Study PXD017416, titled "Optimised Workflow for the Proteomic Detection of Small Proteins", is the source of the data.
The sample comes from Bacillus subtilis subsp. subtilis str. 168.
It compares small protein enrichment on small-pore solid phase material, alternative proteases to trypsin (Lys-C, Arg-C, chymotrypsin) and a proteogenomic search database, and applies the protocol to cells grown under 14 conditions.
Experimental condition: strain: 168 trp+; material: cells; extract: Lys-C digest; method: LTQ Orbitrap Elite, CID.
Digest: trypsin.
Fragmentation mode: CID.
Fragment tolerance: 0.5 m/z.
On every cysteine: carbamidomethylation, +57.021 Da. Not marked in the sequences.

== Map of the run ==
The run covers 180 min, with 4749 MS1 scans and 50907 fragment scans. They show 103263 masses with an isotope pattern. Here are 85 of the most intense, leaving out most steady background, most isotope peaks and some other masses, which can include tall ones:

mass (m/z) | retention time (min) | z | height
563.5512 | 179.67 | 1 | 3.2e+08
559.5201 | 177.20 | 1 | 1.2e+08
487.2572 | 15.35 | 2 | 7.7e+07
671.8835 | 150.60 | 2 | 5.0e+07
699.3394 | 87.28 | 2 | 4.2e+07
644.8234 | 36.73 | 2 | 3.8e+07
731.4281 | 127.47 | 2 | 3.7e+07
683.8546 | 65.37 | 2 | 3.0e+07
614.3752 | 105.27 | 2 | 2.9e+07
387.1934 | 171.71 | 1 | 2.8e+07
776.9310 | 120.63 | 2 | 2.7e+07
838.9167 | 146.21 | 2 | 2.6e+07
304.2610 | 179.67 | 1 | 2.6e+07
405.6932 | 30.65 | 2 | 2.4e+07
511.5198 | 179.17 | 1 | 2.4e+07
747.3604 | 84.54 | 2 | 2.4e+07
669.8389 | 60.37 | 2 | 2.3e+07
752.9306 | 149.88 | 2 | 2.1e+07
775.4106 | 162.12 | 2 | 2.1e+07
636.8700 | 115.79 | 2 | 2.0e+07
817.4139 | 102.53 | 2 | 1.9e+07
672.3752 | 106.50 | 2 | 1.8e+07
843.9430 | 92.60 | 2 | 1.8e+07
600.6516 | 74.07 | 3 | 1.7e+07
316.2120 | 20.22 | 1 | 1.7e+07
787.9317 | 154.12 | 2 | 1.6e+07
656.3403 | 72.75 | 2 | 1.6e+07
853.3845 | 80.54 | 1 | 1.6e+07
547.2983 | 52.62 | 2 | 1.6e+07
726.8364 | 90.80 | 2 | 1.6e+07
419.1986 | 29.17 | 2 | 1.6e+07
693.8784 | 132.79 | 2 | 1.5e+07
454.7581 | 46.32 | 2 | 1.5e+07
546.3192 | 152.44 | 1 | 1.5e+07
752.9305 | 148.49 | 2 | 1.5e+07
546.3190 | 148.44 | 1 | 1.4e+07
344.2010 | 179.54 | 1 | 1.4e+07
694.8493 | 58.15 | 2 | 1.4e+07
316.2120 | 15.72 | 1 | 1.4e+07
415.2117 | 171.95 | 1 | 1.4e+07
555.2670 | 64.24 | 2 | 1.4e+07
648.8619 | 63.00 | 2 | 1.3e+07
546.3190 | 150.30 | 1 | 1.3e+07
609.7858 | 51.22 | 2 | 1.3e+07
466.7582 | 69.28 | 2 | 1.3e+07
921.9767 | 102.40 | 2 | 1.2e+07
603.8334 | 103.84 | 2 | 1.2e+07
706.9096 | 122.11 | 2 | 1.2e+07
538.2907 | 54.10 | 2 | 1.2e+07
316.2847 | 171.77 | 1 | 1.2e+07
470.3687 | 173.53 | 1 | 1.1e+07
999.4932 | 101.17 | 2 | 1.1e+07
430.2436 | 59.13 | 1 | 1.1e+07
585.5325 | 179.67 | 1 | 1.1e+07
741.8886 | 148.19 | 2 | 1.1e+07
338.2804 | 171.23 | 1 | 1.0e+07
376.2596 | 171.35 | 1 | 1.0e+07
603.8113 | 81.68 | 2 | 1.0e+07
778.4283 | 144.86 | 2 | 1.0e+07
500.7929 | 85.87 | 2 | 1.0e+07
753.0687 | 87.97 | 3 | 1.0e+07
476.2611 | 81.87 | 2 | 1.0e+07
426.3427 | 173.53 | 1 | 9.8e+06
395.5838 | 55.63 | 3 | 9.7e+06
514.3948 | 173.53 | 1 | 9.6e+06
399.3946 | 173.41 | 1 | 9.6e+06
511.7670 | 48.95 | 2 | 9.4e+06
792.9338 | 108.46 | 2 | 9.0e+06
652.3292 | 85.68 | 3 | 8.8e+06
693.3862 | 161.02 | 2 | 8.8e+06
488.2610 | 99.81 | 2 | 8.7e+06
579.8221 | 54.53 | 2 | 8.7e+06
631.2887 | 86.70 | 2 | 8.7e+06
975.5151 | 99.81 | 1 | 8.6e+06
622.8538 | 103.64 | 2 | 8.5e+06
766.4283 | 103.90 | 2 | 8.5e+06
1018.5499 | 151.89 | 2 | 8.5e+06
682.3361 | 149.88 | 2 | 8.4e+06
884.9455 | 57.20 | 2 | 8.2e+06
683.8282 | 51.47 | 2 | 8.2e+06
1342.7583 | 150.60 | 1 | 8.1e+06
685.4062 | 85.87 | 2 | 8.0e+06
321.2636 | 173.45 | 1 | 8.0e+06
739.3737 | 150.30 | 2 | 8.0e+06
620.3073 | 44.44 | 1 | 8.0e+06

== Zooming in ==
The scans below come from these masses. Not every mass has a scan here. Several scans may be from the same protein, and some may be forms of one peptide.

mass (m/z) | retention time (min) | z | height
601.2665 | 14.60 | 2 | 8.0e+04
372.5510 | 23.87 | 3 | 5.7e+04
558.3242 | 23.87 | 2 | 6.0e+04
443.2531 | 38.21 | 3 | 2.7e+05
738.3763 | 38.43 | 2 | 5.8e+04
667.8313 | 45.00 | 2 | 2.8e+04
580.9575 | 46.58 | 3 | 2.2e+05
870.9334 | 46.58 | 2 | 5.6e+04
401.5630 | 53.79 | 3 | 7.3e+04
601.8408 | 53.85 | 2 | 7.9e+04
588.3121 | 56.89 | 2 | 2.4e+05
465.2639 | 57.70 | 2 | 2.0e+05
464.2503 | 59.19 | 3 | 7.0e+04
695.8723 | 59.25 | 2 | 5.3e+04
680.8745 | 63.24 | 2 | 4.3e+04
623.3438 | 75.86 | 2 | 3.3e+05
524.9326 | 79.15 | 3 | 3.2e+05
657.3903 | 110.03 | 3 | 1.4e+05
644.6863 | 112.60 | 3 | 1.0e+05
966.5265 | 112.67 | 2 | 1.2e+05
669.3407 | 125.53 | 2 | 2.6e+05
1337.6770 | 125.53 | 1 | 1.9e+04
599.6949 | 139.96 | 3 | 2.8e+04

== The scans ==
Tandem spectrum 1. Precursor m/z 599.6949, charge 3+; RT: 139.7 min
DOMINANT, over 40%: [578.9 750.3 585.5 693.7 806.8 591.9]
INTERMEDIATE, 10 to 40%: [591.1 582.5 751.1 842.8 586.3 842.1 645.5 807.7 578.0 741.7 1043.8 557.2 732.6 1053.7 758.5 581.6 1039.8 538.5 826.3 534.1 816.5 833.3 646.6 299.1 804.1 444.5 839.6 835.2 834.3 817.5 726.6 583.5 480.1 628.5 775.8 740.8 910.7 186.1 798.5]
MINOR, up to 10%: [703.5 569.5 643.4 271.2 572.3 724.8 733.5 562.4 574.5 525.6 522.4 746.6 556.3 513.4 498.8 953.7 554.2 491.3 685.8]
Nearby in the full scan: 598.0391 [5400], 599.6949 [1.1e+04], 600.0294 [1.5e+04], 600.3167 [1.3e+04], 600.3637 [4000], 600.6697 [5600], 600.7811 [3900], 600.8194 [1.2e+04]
Interpretation: (carb)-AALITRGLAEIARLGTK (probable)
Peak annotations:
574.5 y(5)
645.5 y(6)
758.5 y(7)
444.5 y(8)++
480.1 y(9)++
693.7 y(13)++
750.3 y(14)++
806.8 y(15)++
842.1 y(16)++
186.1 b(2)
299.1 b(3)
513.4 b(5)
726.6 b(7)
839.6 b(8)
910.7 b(9)
1039.8 b(10)
775.8 b(15)++
826.3 b(16)++
628.5 y(6)-NH3
271.2 a(3)
646.6 y(6) M+1

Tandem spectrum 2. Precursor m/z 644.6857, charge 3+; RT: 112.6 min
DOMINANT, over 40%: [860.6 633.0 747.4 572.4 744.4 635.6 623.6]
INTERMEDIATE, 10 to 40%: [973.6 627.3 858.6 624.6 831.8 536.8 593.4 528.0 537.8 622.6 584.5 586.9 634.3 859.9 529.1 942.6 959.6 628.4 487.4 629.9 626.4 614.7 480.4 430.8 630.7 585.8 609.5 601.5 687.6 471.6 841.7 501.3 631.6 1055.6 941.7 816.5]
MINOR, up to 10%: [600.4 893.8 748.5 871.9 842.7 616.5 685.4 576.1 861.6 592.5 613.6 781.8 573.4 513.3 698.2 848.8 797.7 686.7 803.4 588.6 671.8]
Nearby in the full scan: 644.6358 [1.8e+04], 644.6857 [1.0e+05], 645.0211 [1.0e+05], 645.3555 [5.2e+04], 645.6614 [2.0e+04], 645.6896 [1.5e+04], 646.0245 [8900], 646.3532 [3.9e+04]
Interpretation: (carb)-GKYELLLLTNGDPSLQK (possible); alternatively GK(carb)YELLLLTNGDPSLQK (unlikely)
The doubt is over which residue is modified.
Peak annotations for the leading candidate:
572.4 y(5)
744.4 y(7)
858.6 y(8)
959.6 y(9)
480.4 y(9)++
536.8 y(10)++
593.4 y(11)++
634.3 b(5)
747.4 b(6)
860.6 b(7)
430.8 b(7)++
973.6 b(8)
487.4 b(8)++
623.6 b(11)++
671.8 b(12)-H2O++
573.4 y(5) M+1
748.5 b(6) M+1
861.6 b(7) M+1

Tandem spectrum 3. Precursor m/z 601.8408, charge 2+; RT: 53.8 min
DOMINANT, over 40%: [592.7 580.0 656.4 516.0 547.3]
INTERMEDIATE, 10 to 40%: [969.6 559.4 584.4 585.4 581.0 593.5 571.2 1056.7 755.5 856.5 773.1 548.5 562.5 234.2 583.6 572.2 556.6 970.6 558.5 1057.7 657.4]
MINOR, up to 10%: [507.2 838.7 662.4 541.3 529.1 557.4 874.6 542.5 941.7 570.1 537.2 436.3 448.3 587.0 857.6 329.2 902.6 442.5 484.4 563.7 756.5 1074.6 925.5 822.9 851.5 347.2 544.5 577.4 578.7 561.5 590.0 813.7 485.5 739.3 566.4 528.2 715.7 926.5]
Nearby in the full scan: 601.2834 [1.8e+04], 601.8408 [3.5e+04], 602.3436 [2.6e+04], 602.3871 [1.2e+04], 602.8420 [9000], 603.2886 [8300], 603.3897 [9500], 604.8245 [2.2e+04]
Interpretation: GDRIVDVTLSK (confident)
Peak annotations:
234.2 y(2)
347.2 y(3)
448.3 y(4)
547.3 y(5)
662.4 y(6)
874.6 y(8)
516.0 y(9)++
541.3 b(5)
656.4 b(6)
755.5 b(7)
856.5 b(8)
969.6 b(9)
1056.7 b(10)
592.7 prec-H2O++
548.5 y(5) M+1
657.4 b(6) M+1
756.5 b(7) M+1
970.6 b(9) M+1
1057.7 b(10) M+1

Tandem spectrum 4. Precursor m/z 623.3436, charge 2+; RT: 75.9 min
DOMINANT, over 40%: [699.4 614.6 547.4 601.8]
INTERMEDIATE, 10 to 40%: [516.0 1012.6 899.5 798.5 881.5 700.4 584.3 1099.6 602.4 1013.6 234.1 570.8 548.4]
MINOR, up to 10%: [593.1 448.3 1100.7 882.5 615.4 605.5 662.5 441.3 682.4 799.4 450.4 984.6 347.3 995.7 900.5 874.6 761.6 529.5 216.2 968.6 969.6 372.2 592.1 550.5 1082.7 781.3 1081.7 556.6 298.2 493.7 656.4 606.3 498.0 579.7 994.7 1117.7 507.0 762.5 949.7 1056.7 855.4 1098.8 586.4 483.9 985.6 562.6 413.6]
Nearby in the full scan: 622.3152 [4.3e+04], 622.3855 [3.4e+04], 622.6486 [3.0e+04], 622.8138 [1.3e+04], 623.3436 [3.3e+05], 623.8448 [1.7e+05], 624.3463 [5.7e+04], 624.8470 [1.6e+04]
Compared with scan 3, this peptide measures about 43.01 Da heavier. Shared peaks include that scan's y(2), y(3), y(4), y(5), y(6), y(8) and y(9)++. Moved by the same mass: scan 3's b(5) to 584.3, b(6) to 699.4, b(7) to 798.5, b(8) to 899.5, b(9) to 1012.6.
Interpretation: (carb)-GDRIVDVTLSK (probable)
Peak annotations:
234.1 y(2)
347.3 y(3)
448.3 y(4)
547.4 y(5)
662.5 y(6)
874.6 y(8)
516.0 y(9)++
372.2 b(3)
584.3 b(5)
699.4 b(6)
798.5 b(7)
899.5 b(8)
1012.6 b(9)
1099.6 b(10)
682.4 b(6)-NH3
881.5 b(8)-H2O
994.7 b(9)-H2O
1081.7 b(10)-H2O
614.6 prec-H2O++
548.4 y(5) M+1
700.4 b(6) M+1
799.4 b(7) M+1
882.5 b(8)-H2O M+1
900.5 b(8) M+1
1100.7 b(10) M+1

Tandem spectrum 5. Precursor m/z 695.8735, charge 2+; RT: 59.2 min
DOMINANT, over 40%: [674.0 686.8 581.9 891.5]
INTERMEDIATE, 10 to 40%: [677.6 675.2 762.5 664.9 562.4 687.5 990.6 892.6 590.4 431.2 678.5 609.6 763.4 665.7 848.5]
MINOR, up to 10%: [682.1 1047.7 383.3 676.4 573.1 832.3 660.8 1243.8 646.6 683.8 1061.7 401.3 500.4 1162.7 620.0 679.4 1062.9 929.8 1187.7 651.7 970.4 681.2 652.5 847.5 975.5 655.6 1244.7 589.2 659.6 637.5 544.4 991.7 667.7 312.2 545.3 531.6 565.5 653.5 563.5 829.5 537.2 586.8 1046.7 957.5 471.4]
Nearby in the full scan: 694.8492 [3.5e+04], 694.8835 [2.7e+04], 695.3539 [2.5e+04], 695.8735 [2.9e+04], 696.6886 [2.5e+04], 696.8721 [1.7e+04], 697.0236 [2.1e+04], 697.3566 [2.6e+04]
Interpretation: VETAVESLMARGK (confident)
Peak annotations:
431.2 y(4)
562.4 y(5)
762.5 y(7)
891.5 y(8)
990.6 y(9)
1061.7 y(10)
1162.7 y(11)
581.9 y(11)++
401.3 b(4)
500.4 b(5)
829.5 b(8)
1187.7 b(11)
544.4 y(5)-H2O
312.2 b(3)-H2O
383.3 b(4)-H2O
686.8 prec-H2O++
563.5 y(5) M+1
763.4 y(7) M+1
892.6 y(8) M+1
991.7 y(9) M+1

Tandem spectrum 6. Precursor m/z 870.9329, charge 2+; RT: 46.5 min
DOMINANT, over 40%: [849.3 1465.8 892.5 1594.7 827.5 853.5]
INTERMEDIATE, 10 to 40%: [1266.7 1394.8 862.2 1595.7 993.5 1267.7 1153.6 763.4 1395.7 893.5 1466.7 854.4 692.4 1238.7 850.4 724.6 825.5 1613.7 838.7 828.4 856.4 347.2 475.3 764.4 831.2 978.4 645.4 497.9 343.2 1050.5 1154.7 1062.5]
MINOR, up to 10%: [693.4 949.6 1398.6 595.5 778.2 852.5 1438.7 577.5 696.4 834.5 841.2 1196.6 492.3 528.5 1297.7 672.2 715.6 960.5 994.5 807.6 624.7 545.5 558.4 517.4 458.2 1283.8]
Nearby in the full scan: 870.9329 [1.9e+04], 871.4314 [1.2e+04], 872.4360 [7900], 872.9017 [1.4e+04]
Interpretation: SVRTTFAETCLQAEK (confident)
Peak annotations:
347.2 y(3)
475.3 y(4)
849.3 y(7)
978.4 y(8)
1196.6 y(10)
1297.7 y(11)
1398.6 y(12)
778.2 y(13)++
827.5 y(14)++
343.2 b(3)
545.5 b(5)
692.4 b(6)
763.4 b(7)
892.5 b(8)
993.5 b(9)
1153.6 b(10)
577.5 b(10)++
1266.7 b(11)
1394.8 b(12)
1465.8 b(13)
1594.7 b(14)
458.2 y(4)-NH3
960.5 y(8)-H2O
528.5 b(5)-NH3
517.4 a(5)
1238.7 a(11)
862.2 prec-H2O++
764.4 b(7) M+1
850.4 y(7) M+1
893.5 b(8) M+1
994.5 b(9) M+1
1154.7 b(10) M+1
1267.7 b(11) M+1
1395.7 b(12) M+1
1466.7 b(13) M+1
1595.7 b(14) M+1

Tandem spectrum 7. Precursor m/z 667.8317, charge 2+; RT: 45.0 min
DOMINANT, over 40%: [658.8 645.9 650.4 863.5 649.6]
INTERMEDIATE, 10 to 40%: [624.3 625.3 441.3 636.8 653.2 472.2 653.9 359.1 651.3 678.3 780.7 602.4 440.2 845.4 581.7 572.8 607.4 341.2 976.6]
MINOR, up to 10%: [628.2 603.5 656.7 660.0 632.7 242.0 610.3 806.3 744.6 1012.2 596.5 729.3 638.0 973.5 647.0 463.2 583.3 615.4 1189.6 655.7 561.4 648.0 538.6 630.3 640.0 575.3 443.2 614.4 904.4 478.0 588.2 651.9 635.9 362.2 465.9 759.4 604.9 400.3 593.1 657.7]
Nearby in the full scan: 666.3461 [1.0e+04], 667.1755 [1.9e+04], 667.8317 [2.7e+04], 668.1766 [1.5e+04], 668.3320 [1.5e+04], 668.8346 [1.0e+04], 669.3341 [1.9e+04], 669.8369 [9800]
Interpretation: (carb)-ESVIGQSQTGTGK (probable)
Peak annotations:
362.2 y(4)
463.2 y(5)
678.3 y(7)
806.3 y(8)
863.5 y(9)
976.6 y(10)
581.7 y(12)++
359.1 b(3)
472.2 b(4)
744.6 b(7)
973.5 b(9)
845.4 y(9)-H2O
242.0 b(2)-H2O
341.2 b(3)-H2O
658.8 prec-H2O++

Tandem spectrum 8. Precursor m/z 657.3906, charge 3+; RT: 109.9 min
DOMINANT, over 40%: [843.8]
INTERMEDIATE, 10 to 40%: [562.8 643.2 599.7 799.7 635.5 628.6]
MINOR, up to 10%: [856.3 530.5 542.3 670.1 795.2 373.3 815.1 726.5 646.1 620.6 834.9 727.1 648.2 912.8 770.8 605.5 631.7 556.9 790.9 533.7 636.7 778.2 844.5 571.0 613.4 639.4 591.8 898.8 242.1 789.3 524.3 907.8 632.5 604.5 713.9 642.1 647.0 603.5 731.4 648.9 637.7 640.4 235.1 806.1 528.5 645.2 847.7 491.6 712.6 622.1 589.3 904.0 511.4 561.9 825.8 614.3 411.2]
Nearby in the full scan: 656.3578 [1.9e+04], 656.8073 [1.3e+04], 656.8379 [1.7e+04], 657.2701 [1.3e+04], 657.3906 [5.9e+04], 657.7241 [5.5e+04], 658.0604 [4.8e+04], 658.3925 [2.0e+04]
Interpretation: (carb)-IQPHLVVGTPGRIADLIK (probable)
Peak annotations:
373.3 y(3)
620.6 y(12)++
670.1 y(13)++
726.5 y(14)++
795.2 y(15)++
530.5 y(15)+++
843.8 y(16)++
731.4 b(6)
799.7 b(15)++
856.3 b(16)++
562.8 y(16)+++ or b(11)-H2O++
599.7 y(17)-H2O+++ or y(17)-NH3+++

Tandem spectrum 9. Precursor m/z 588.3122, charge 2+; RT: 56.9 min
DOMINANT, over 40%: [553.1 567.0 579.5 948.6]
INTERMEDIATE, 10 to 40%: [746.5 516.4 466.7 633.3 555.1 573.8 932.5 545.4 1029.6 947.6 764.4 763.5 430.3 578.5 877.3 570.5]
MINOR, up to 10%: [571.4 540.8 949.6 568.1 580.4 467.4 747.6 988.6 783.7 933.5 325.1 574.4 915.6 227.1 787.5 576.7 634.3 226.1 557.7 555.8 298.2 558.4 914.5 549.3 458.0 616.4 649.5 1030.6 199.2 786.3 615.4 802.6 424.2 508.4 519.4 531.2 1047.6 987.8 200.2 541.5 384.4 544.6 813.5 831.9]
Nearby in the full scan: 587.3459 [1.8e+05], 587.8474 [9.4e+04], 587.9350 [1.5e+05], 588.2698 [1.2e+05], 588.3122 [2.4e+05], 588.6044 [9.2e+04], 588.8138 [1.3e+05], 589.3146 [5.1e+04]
Interpretation: (carb)-TVWINRTDK (probable)
Peak annotations:
519.4 y(4)
633.3 y(5)
746.5 y(6)
932.5 y(7)
466.7 y(7)++
516.4 y(8)++
430.3 b(3)
813.5 b(6)
1029.6 b(8)
615.4 y(5)-H2O
616.4 y(5)-NH3
915.6 y(7)-NH3
579.5 prec-H2O++
634.3 y(5) M+1
747.6 y(6) M+1
933.5 y(7) M+1
1030.6 b(8) M+1

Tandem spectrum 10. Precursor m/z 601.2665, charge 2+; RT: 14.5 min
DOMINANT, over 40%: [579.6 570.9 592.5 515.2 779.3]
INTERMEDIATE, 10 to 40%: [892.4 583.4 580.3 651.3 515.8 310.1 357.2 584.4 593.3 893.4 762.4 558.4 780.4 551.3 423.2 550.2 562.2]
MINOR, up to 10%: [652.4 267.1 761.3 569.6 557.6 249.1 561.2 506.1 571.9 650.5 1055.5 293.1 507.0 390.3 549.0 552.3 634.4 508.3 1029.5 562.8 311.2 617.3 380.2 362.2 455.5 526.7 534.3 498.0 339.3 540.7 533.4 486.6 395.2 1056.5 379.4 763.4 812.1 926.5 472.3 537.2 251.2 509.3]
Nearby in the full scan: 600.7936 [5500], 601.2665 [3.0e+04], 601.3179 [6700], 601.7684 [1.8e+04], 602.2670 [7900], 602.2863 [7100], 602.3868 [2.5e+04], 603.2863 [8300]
Interpretation: (carb)-EHLQTCNEK (probable)
Peak annotations:
550.2 y(4)
651.3 y(5)
779.3 y(6)
892.4 y(7)
1029.5 y(8)
515.2 y(8)++
310.1 b(2)
423.2 b(3)
551.3 b(4)
926.5 b(7)
1055.5 b(8)
761.3 y(6)-H2O
762.4 y(6)-NH3
534.3 b(4)-NH3
395.2 a(3)
592.5 prec-H2O++
552.3 b(4) M+1
763.4 y(6)-NH3 M+1
780.4 y(6) M+1
893.4 y(7) M+1
1056.5 b(8) M+1

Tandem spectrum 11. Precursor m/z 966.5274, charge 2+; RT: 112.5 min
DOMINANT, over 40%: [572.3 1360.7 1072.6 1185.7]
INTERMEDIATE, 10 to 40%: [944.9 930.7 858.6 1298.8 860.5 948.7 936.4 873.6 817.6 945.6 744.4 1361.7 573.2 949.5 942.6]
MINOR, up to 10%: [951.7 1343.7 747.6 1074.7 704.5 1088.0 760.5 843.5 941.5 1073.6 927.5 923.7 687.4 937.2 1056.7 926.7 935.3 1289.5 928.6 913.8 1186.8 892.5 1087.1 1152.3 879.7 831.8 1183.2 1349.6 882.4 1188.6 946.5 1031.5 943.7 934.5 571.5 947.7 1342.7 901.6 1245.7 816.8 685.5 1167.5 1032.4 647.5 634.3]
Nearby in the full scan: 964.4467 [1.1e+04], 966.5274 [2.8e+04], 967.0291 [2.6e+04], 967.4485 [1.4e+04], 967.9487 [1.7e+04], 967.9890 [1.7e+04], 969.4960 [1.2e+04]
Interpretation: no confident match

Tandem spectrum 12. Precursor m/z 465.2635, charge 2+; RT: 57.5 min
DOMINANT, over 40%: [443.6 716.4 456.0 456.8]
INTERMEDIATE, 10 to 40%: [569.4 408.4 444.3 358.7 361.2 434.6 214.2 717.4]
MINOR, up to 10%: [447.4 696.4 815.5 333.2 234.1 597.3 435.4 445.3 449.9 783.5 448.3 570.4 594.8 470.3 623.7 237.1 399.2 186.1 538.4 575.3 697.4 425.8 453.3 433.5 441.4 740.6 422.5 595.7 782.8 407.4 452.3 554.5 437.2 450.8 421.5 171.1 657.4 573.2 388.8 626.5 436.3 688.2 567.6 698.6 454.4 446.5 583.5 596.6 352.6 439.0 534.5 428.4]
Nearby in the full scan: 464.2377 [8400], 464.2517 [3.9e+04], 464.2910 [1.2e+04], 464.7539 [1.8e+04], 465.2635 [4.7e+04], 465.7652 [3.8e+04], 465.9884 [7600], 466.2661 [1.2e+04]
Interpretation: (carb)-AVFVHVSK (likely)
Peak annotations:
234.1 y(2)
470.3 y(4)
569.4 y(5)
716.4 y(6)
358.7 y(6)++
815.5 y(7)
408.4 y(7)++
214.2 b(2)
361.2 b(3)
597.3 b(5)
696.4 b(6)
783.5 b(7)
452.3 y(4)-H2O
453.3 y(4)-NH3
186.1 a(2)
456.0 prec-H2O++
570.4 y(5) M+1
697.4 b(6) M+1
717.4 y(6) M+1

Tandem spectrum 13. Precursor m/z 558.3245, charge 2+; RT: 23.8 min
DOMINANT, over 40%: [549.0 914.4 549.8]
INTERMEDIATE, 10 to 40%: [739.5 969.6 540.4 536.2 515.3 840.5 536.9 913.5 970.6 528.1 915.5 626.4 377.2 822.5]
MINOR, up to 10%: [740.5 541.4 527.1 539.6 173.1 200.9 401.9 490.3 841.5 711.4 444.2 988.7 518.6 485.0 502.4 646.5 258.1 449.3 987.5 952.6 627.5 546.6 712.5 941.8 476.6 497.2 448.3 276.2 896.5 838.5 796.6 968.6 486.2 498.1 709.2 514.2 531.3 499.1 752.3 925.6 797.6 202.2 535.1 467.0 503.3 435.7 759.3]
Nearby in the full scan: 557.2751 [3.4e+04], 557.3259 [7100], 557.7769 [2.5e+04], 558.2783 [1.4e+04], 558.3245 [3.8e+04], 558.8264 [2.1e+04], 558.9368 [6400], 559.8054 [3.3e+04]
Interpretation: ALERGVITEK (confident)
Peak annotations:
276.2 y(2)
377.2 y(3)
490.3 y(4)
646.5 y(6)
626.4 b(6)
739.5 b(7)
840.5 b(8)
969.6 b(9)
258.1 y(2)-H2O
913.5 y(8)-H2O
822.5 b(8)-H2O
711.4 a(7)
549.0 prec-H2O++
627.5 b(6) M+1
740.5 b(7) M+1
841.5 b(8) M+1
970.6 b(9) M+1

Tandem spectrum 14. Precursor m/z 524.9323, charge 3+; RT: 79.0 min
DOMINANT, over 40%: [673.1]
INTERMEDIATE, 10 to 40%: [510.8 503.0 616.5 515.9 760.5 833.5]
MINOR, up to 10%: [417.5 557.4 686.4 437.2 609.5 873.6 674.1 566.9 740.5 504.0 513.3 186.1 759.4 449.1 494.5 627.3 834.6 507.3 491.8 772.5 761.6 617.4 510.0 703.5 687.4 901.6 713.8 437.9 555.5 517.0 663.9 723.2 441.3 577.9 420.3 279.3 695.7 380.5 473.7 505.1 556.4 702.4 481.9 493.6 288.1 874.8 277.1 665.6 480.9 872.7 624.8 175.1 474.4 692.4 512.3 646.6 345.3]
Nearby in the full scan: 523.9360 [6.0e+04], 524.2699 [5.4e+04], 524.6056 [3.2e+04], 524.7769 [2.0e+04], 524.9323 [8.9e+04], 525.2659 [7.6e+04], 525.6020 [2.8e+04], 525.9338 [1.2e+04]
Interpretation: (carb)-GKPDVSIFEHCLK (likely); alternatively GK(carb)PDVSIFEHCLK (unlikely)
The doubt is over which residue is modified.
Peak annotations for the leading candidate:
420.3 y(3)
557.4 y(4)
686.4 y(5)
833.5 y(6)
417.5 y(6)++
566.9 y(9)++
673.1 y(11)++
441.3 b(4)
627.3 b(6)
740.5 b(7)
687.4 y(5) M+1
834.6 y(6) M+1

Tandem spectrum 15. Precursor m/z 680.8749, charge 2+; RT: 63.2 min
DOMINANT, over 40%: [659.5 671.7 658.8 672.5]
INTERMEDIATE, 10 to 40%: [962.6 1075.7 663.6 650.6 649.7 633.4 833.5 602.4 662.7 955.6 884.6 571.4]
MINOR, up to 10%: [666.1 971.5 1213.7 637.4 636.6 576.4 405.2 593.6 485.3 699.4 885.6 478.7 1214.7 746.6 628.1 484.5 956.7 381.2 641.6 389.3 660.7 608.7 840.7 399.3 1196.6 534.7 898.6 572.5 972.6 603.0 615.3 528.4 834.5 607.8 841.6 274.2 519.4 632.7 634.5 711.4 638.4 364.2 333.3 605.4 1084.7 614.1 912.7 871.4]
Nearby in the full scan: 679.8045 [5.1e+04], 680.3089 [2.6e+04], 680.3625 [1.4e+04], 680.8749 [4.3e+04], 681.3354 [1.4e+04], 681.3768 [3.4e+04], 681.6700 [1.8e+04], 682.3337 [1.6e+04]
Interpretation: (carb)-NKLESLGGSVSVK (probable)
Peak annotations:
333.3 y(3)
519.4 y(5)
576.4 y(6)
633.4 y(7)
746.6 y(8)
833.5 y(9)
962.6 y(10)
1075.7 y(11)
602.4 y(12)++
399.3 b(3)
528.4 b(4)
615.3 b(5)
381.2 b(3)-H2O
711.4 b(6)-NH3
1196.6 b(12)-H2O
671.7 prec-H2O++
634.5 y(7) M+1
834.5 y(9) M+1

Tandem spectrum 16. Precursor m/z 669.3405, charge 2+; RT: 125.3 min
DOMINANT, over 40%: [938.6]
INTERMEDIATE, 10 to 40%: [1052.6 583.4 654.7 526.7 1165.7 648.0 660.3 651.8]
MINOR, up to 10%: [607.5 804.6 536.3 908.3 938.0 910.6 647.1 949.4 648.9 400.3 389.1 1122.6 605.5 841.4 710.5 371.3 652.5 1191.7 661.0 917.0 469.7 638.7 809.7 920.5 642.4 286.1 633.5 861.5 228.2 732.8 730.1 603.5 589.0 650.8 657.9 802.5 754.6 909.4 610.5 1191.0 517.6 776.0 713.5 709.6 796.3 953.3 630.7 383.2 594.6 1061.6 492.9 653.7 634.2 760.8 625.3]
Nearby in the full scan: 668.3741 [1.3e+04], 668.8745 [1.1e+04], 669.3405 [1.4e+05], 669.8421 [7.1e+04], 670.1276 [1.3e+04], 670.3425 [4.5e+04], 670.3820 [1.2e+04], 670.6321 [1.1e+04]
Interpretation: (carb)-EINPSFAFEIK (probable)
Peak annotations:
536.3 y(4)
607.5 y(5)
754.6 y(6)
841.4 y(7)
938.6 y(8)
1052.6 y(9)
526.7 y(9)++
1165.7 y(10)
583.4 y(10)++
400.3 b(3)
802.5 b(7)
1191.7 b(10)
371.3 y(3)-H2O
920.5 y(8)-H2O
383.2 b(3)-NH3
713.5 b(6)-H2O
1061.6 b(9)-NH3
660.3 prec-H2O++

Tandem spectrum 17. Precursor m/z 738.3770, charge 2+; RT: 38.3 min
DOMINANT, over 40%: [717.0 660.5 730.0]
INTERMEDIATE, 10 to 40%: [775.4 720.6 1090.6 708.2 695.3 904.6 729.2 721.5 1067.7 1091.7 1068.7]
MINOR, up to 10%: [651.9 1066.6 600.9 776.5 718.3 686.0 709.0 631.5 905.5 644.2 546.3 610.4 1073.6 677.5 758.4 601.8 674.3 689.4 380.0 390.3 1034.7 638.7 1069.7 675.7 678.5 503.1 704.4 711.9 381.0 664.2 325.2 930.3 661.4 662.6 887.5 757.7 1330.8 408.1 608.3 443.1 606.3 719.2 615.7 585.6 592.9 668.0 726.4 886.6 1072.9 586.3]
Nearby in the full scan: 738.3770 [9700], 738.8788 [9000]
Interpretation: (carb)-ITQGEEGSQIRSK (probable)
Peak annotations:
390.3 y(3)
631.5 y(5)
718.3 y(6)
775.4 y(7)
904.6 y(8)
1090.6 y(10)
660.5 y(12)++
443.1 b(4)
886.6 y(8)-H2O
887.5 y(8)-NH3
1073.6 y(10)-NH3
600.9 y(11)-H2O++
729.2 prec-H2O++
719.2 y(6) M+1
776.5 y(7) M+1
905.5 y(8) M+1
1091.7 y(10) M+1

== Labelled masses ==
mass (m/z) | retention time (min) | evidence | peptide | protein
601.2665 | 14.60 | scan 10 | (carb)-EHLQTCNEK | cheA
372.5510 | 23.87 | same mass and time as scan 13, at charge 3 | ALERGVITEK | cheA
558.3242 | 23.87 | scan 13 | ALERGVITEK | cheA
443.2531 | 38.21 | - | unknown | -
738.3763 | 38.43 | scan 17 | (carb)-ITQGEEGSQIRSK | cshB
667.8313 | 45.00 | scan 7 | (carb)-ESVIGQSQTGTGK | cshB
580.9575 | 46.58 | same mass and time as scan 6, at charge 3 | SVRTTFAETCLQAEK | serB
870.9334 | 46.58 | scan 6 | SVRTTFAETCLQAEK | serB
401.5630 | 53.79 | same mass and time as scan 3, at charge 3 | GDRIVDVTLSK | hemC
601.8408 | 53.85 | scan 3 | GDRIVDVTLSK | hemC
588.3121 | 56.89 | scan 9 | (carb)-TVWINRTDK | serB
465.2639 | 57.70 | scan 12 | (carb)-AVFVHVSK (uncertain) | gpsA, if the peptide is right
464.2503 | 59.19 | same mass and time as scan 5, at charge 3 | VETAVESLMARGK | gpsA
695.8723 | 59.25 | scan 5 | VETAVESLMARGK | gpsA
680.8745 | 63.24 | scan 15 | (carb)-NKLESLGGSVSVK | cheA
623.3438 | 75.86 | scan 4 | (carb)-GDRIVDVTLSK | hemC
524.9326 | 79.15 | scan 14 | (carb)-GKPDVSIFEHCLK (site uncertain) | serB
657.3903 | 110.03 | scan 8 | (carb)-IQPHLVVGTPGRIADLIK | cshB
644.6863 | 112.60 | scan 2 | (carb)-GKYELLLLTNGDPSLQK (only a guess) | serB, if the peptide is right
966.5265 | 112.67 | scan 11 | unknown | -
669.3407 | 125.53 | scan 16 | (carb)-EINPSFAFEIK | hemC
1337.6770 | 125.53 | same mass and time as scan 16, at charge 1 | (carb)-EINPSFAFEIK | hemC
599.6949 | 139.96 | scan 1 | (carb)-AALITRGLAEIARLGTK | gpsA

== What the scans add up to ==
- Scans 1 and 5: 2 peptides of Glycerol-3-phosphate dehydrogenase [NAD(P)+] (gpsA, P46919). These scans cover residues 213-229 and 317-329 of its 345 residues. Scan 12 may belong here too.
- Scans 3, 4 and 16: 2 peptides of Porphobilinogen deaminase (hemC, P16616). These scans cover residues 28-38 and 44-54 of its 314 residues.
- Scans 6, 9 and 14: 3 peptides of Phosphoserine phosphatase (serB, P94512). These scans cover residues 18-32, 186-198 and 228-236 of its 260 residues. Scan 2 may belong here too.
- Scans 7, 8 and 17: 3 peptides of DEAD-box ATP-dependent RNA helicase CshB (cshB, P54475). These scans cover residues 42-54, 95-107 and 124-141 of its 438 residues.
- Scans 10, 13 and 15: 3 peptides of Chemotaxis protein CheA (cheA, P29072). These scans cover residues 16-24, 462-471 and 511-523 of its 672 residues.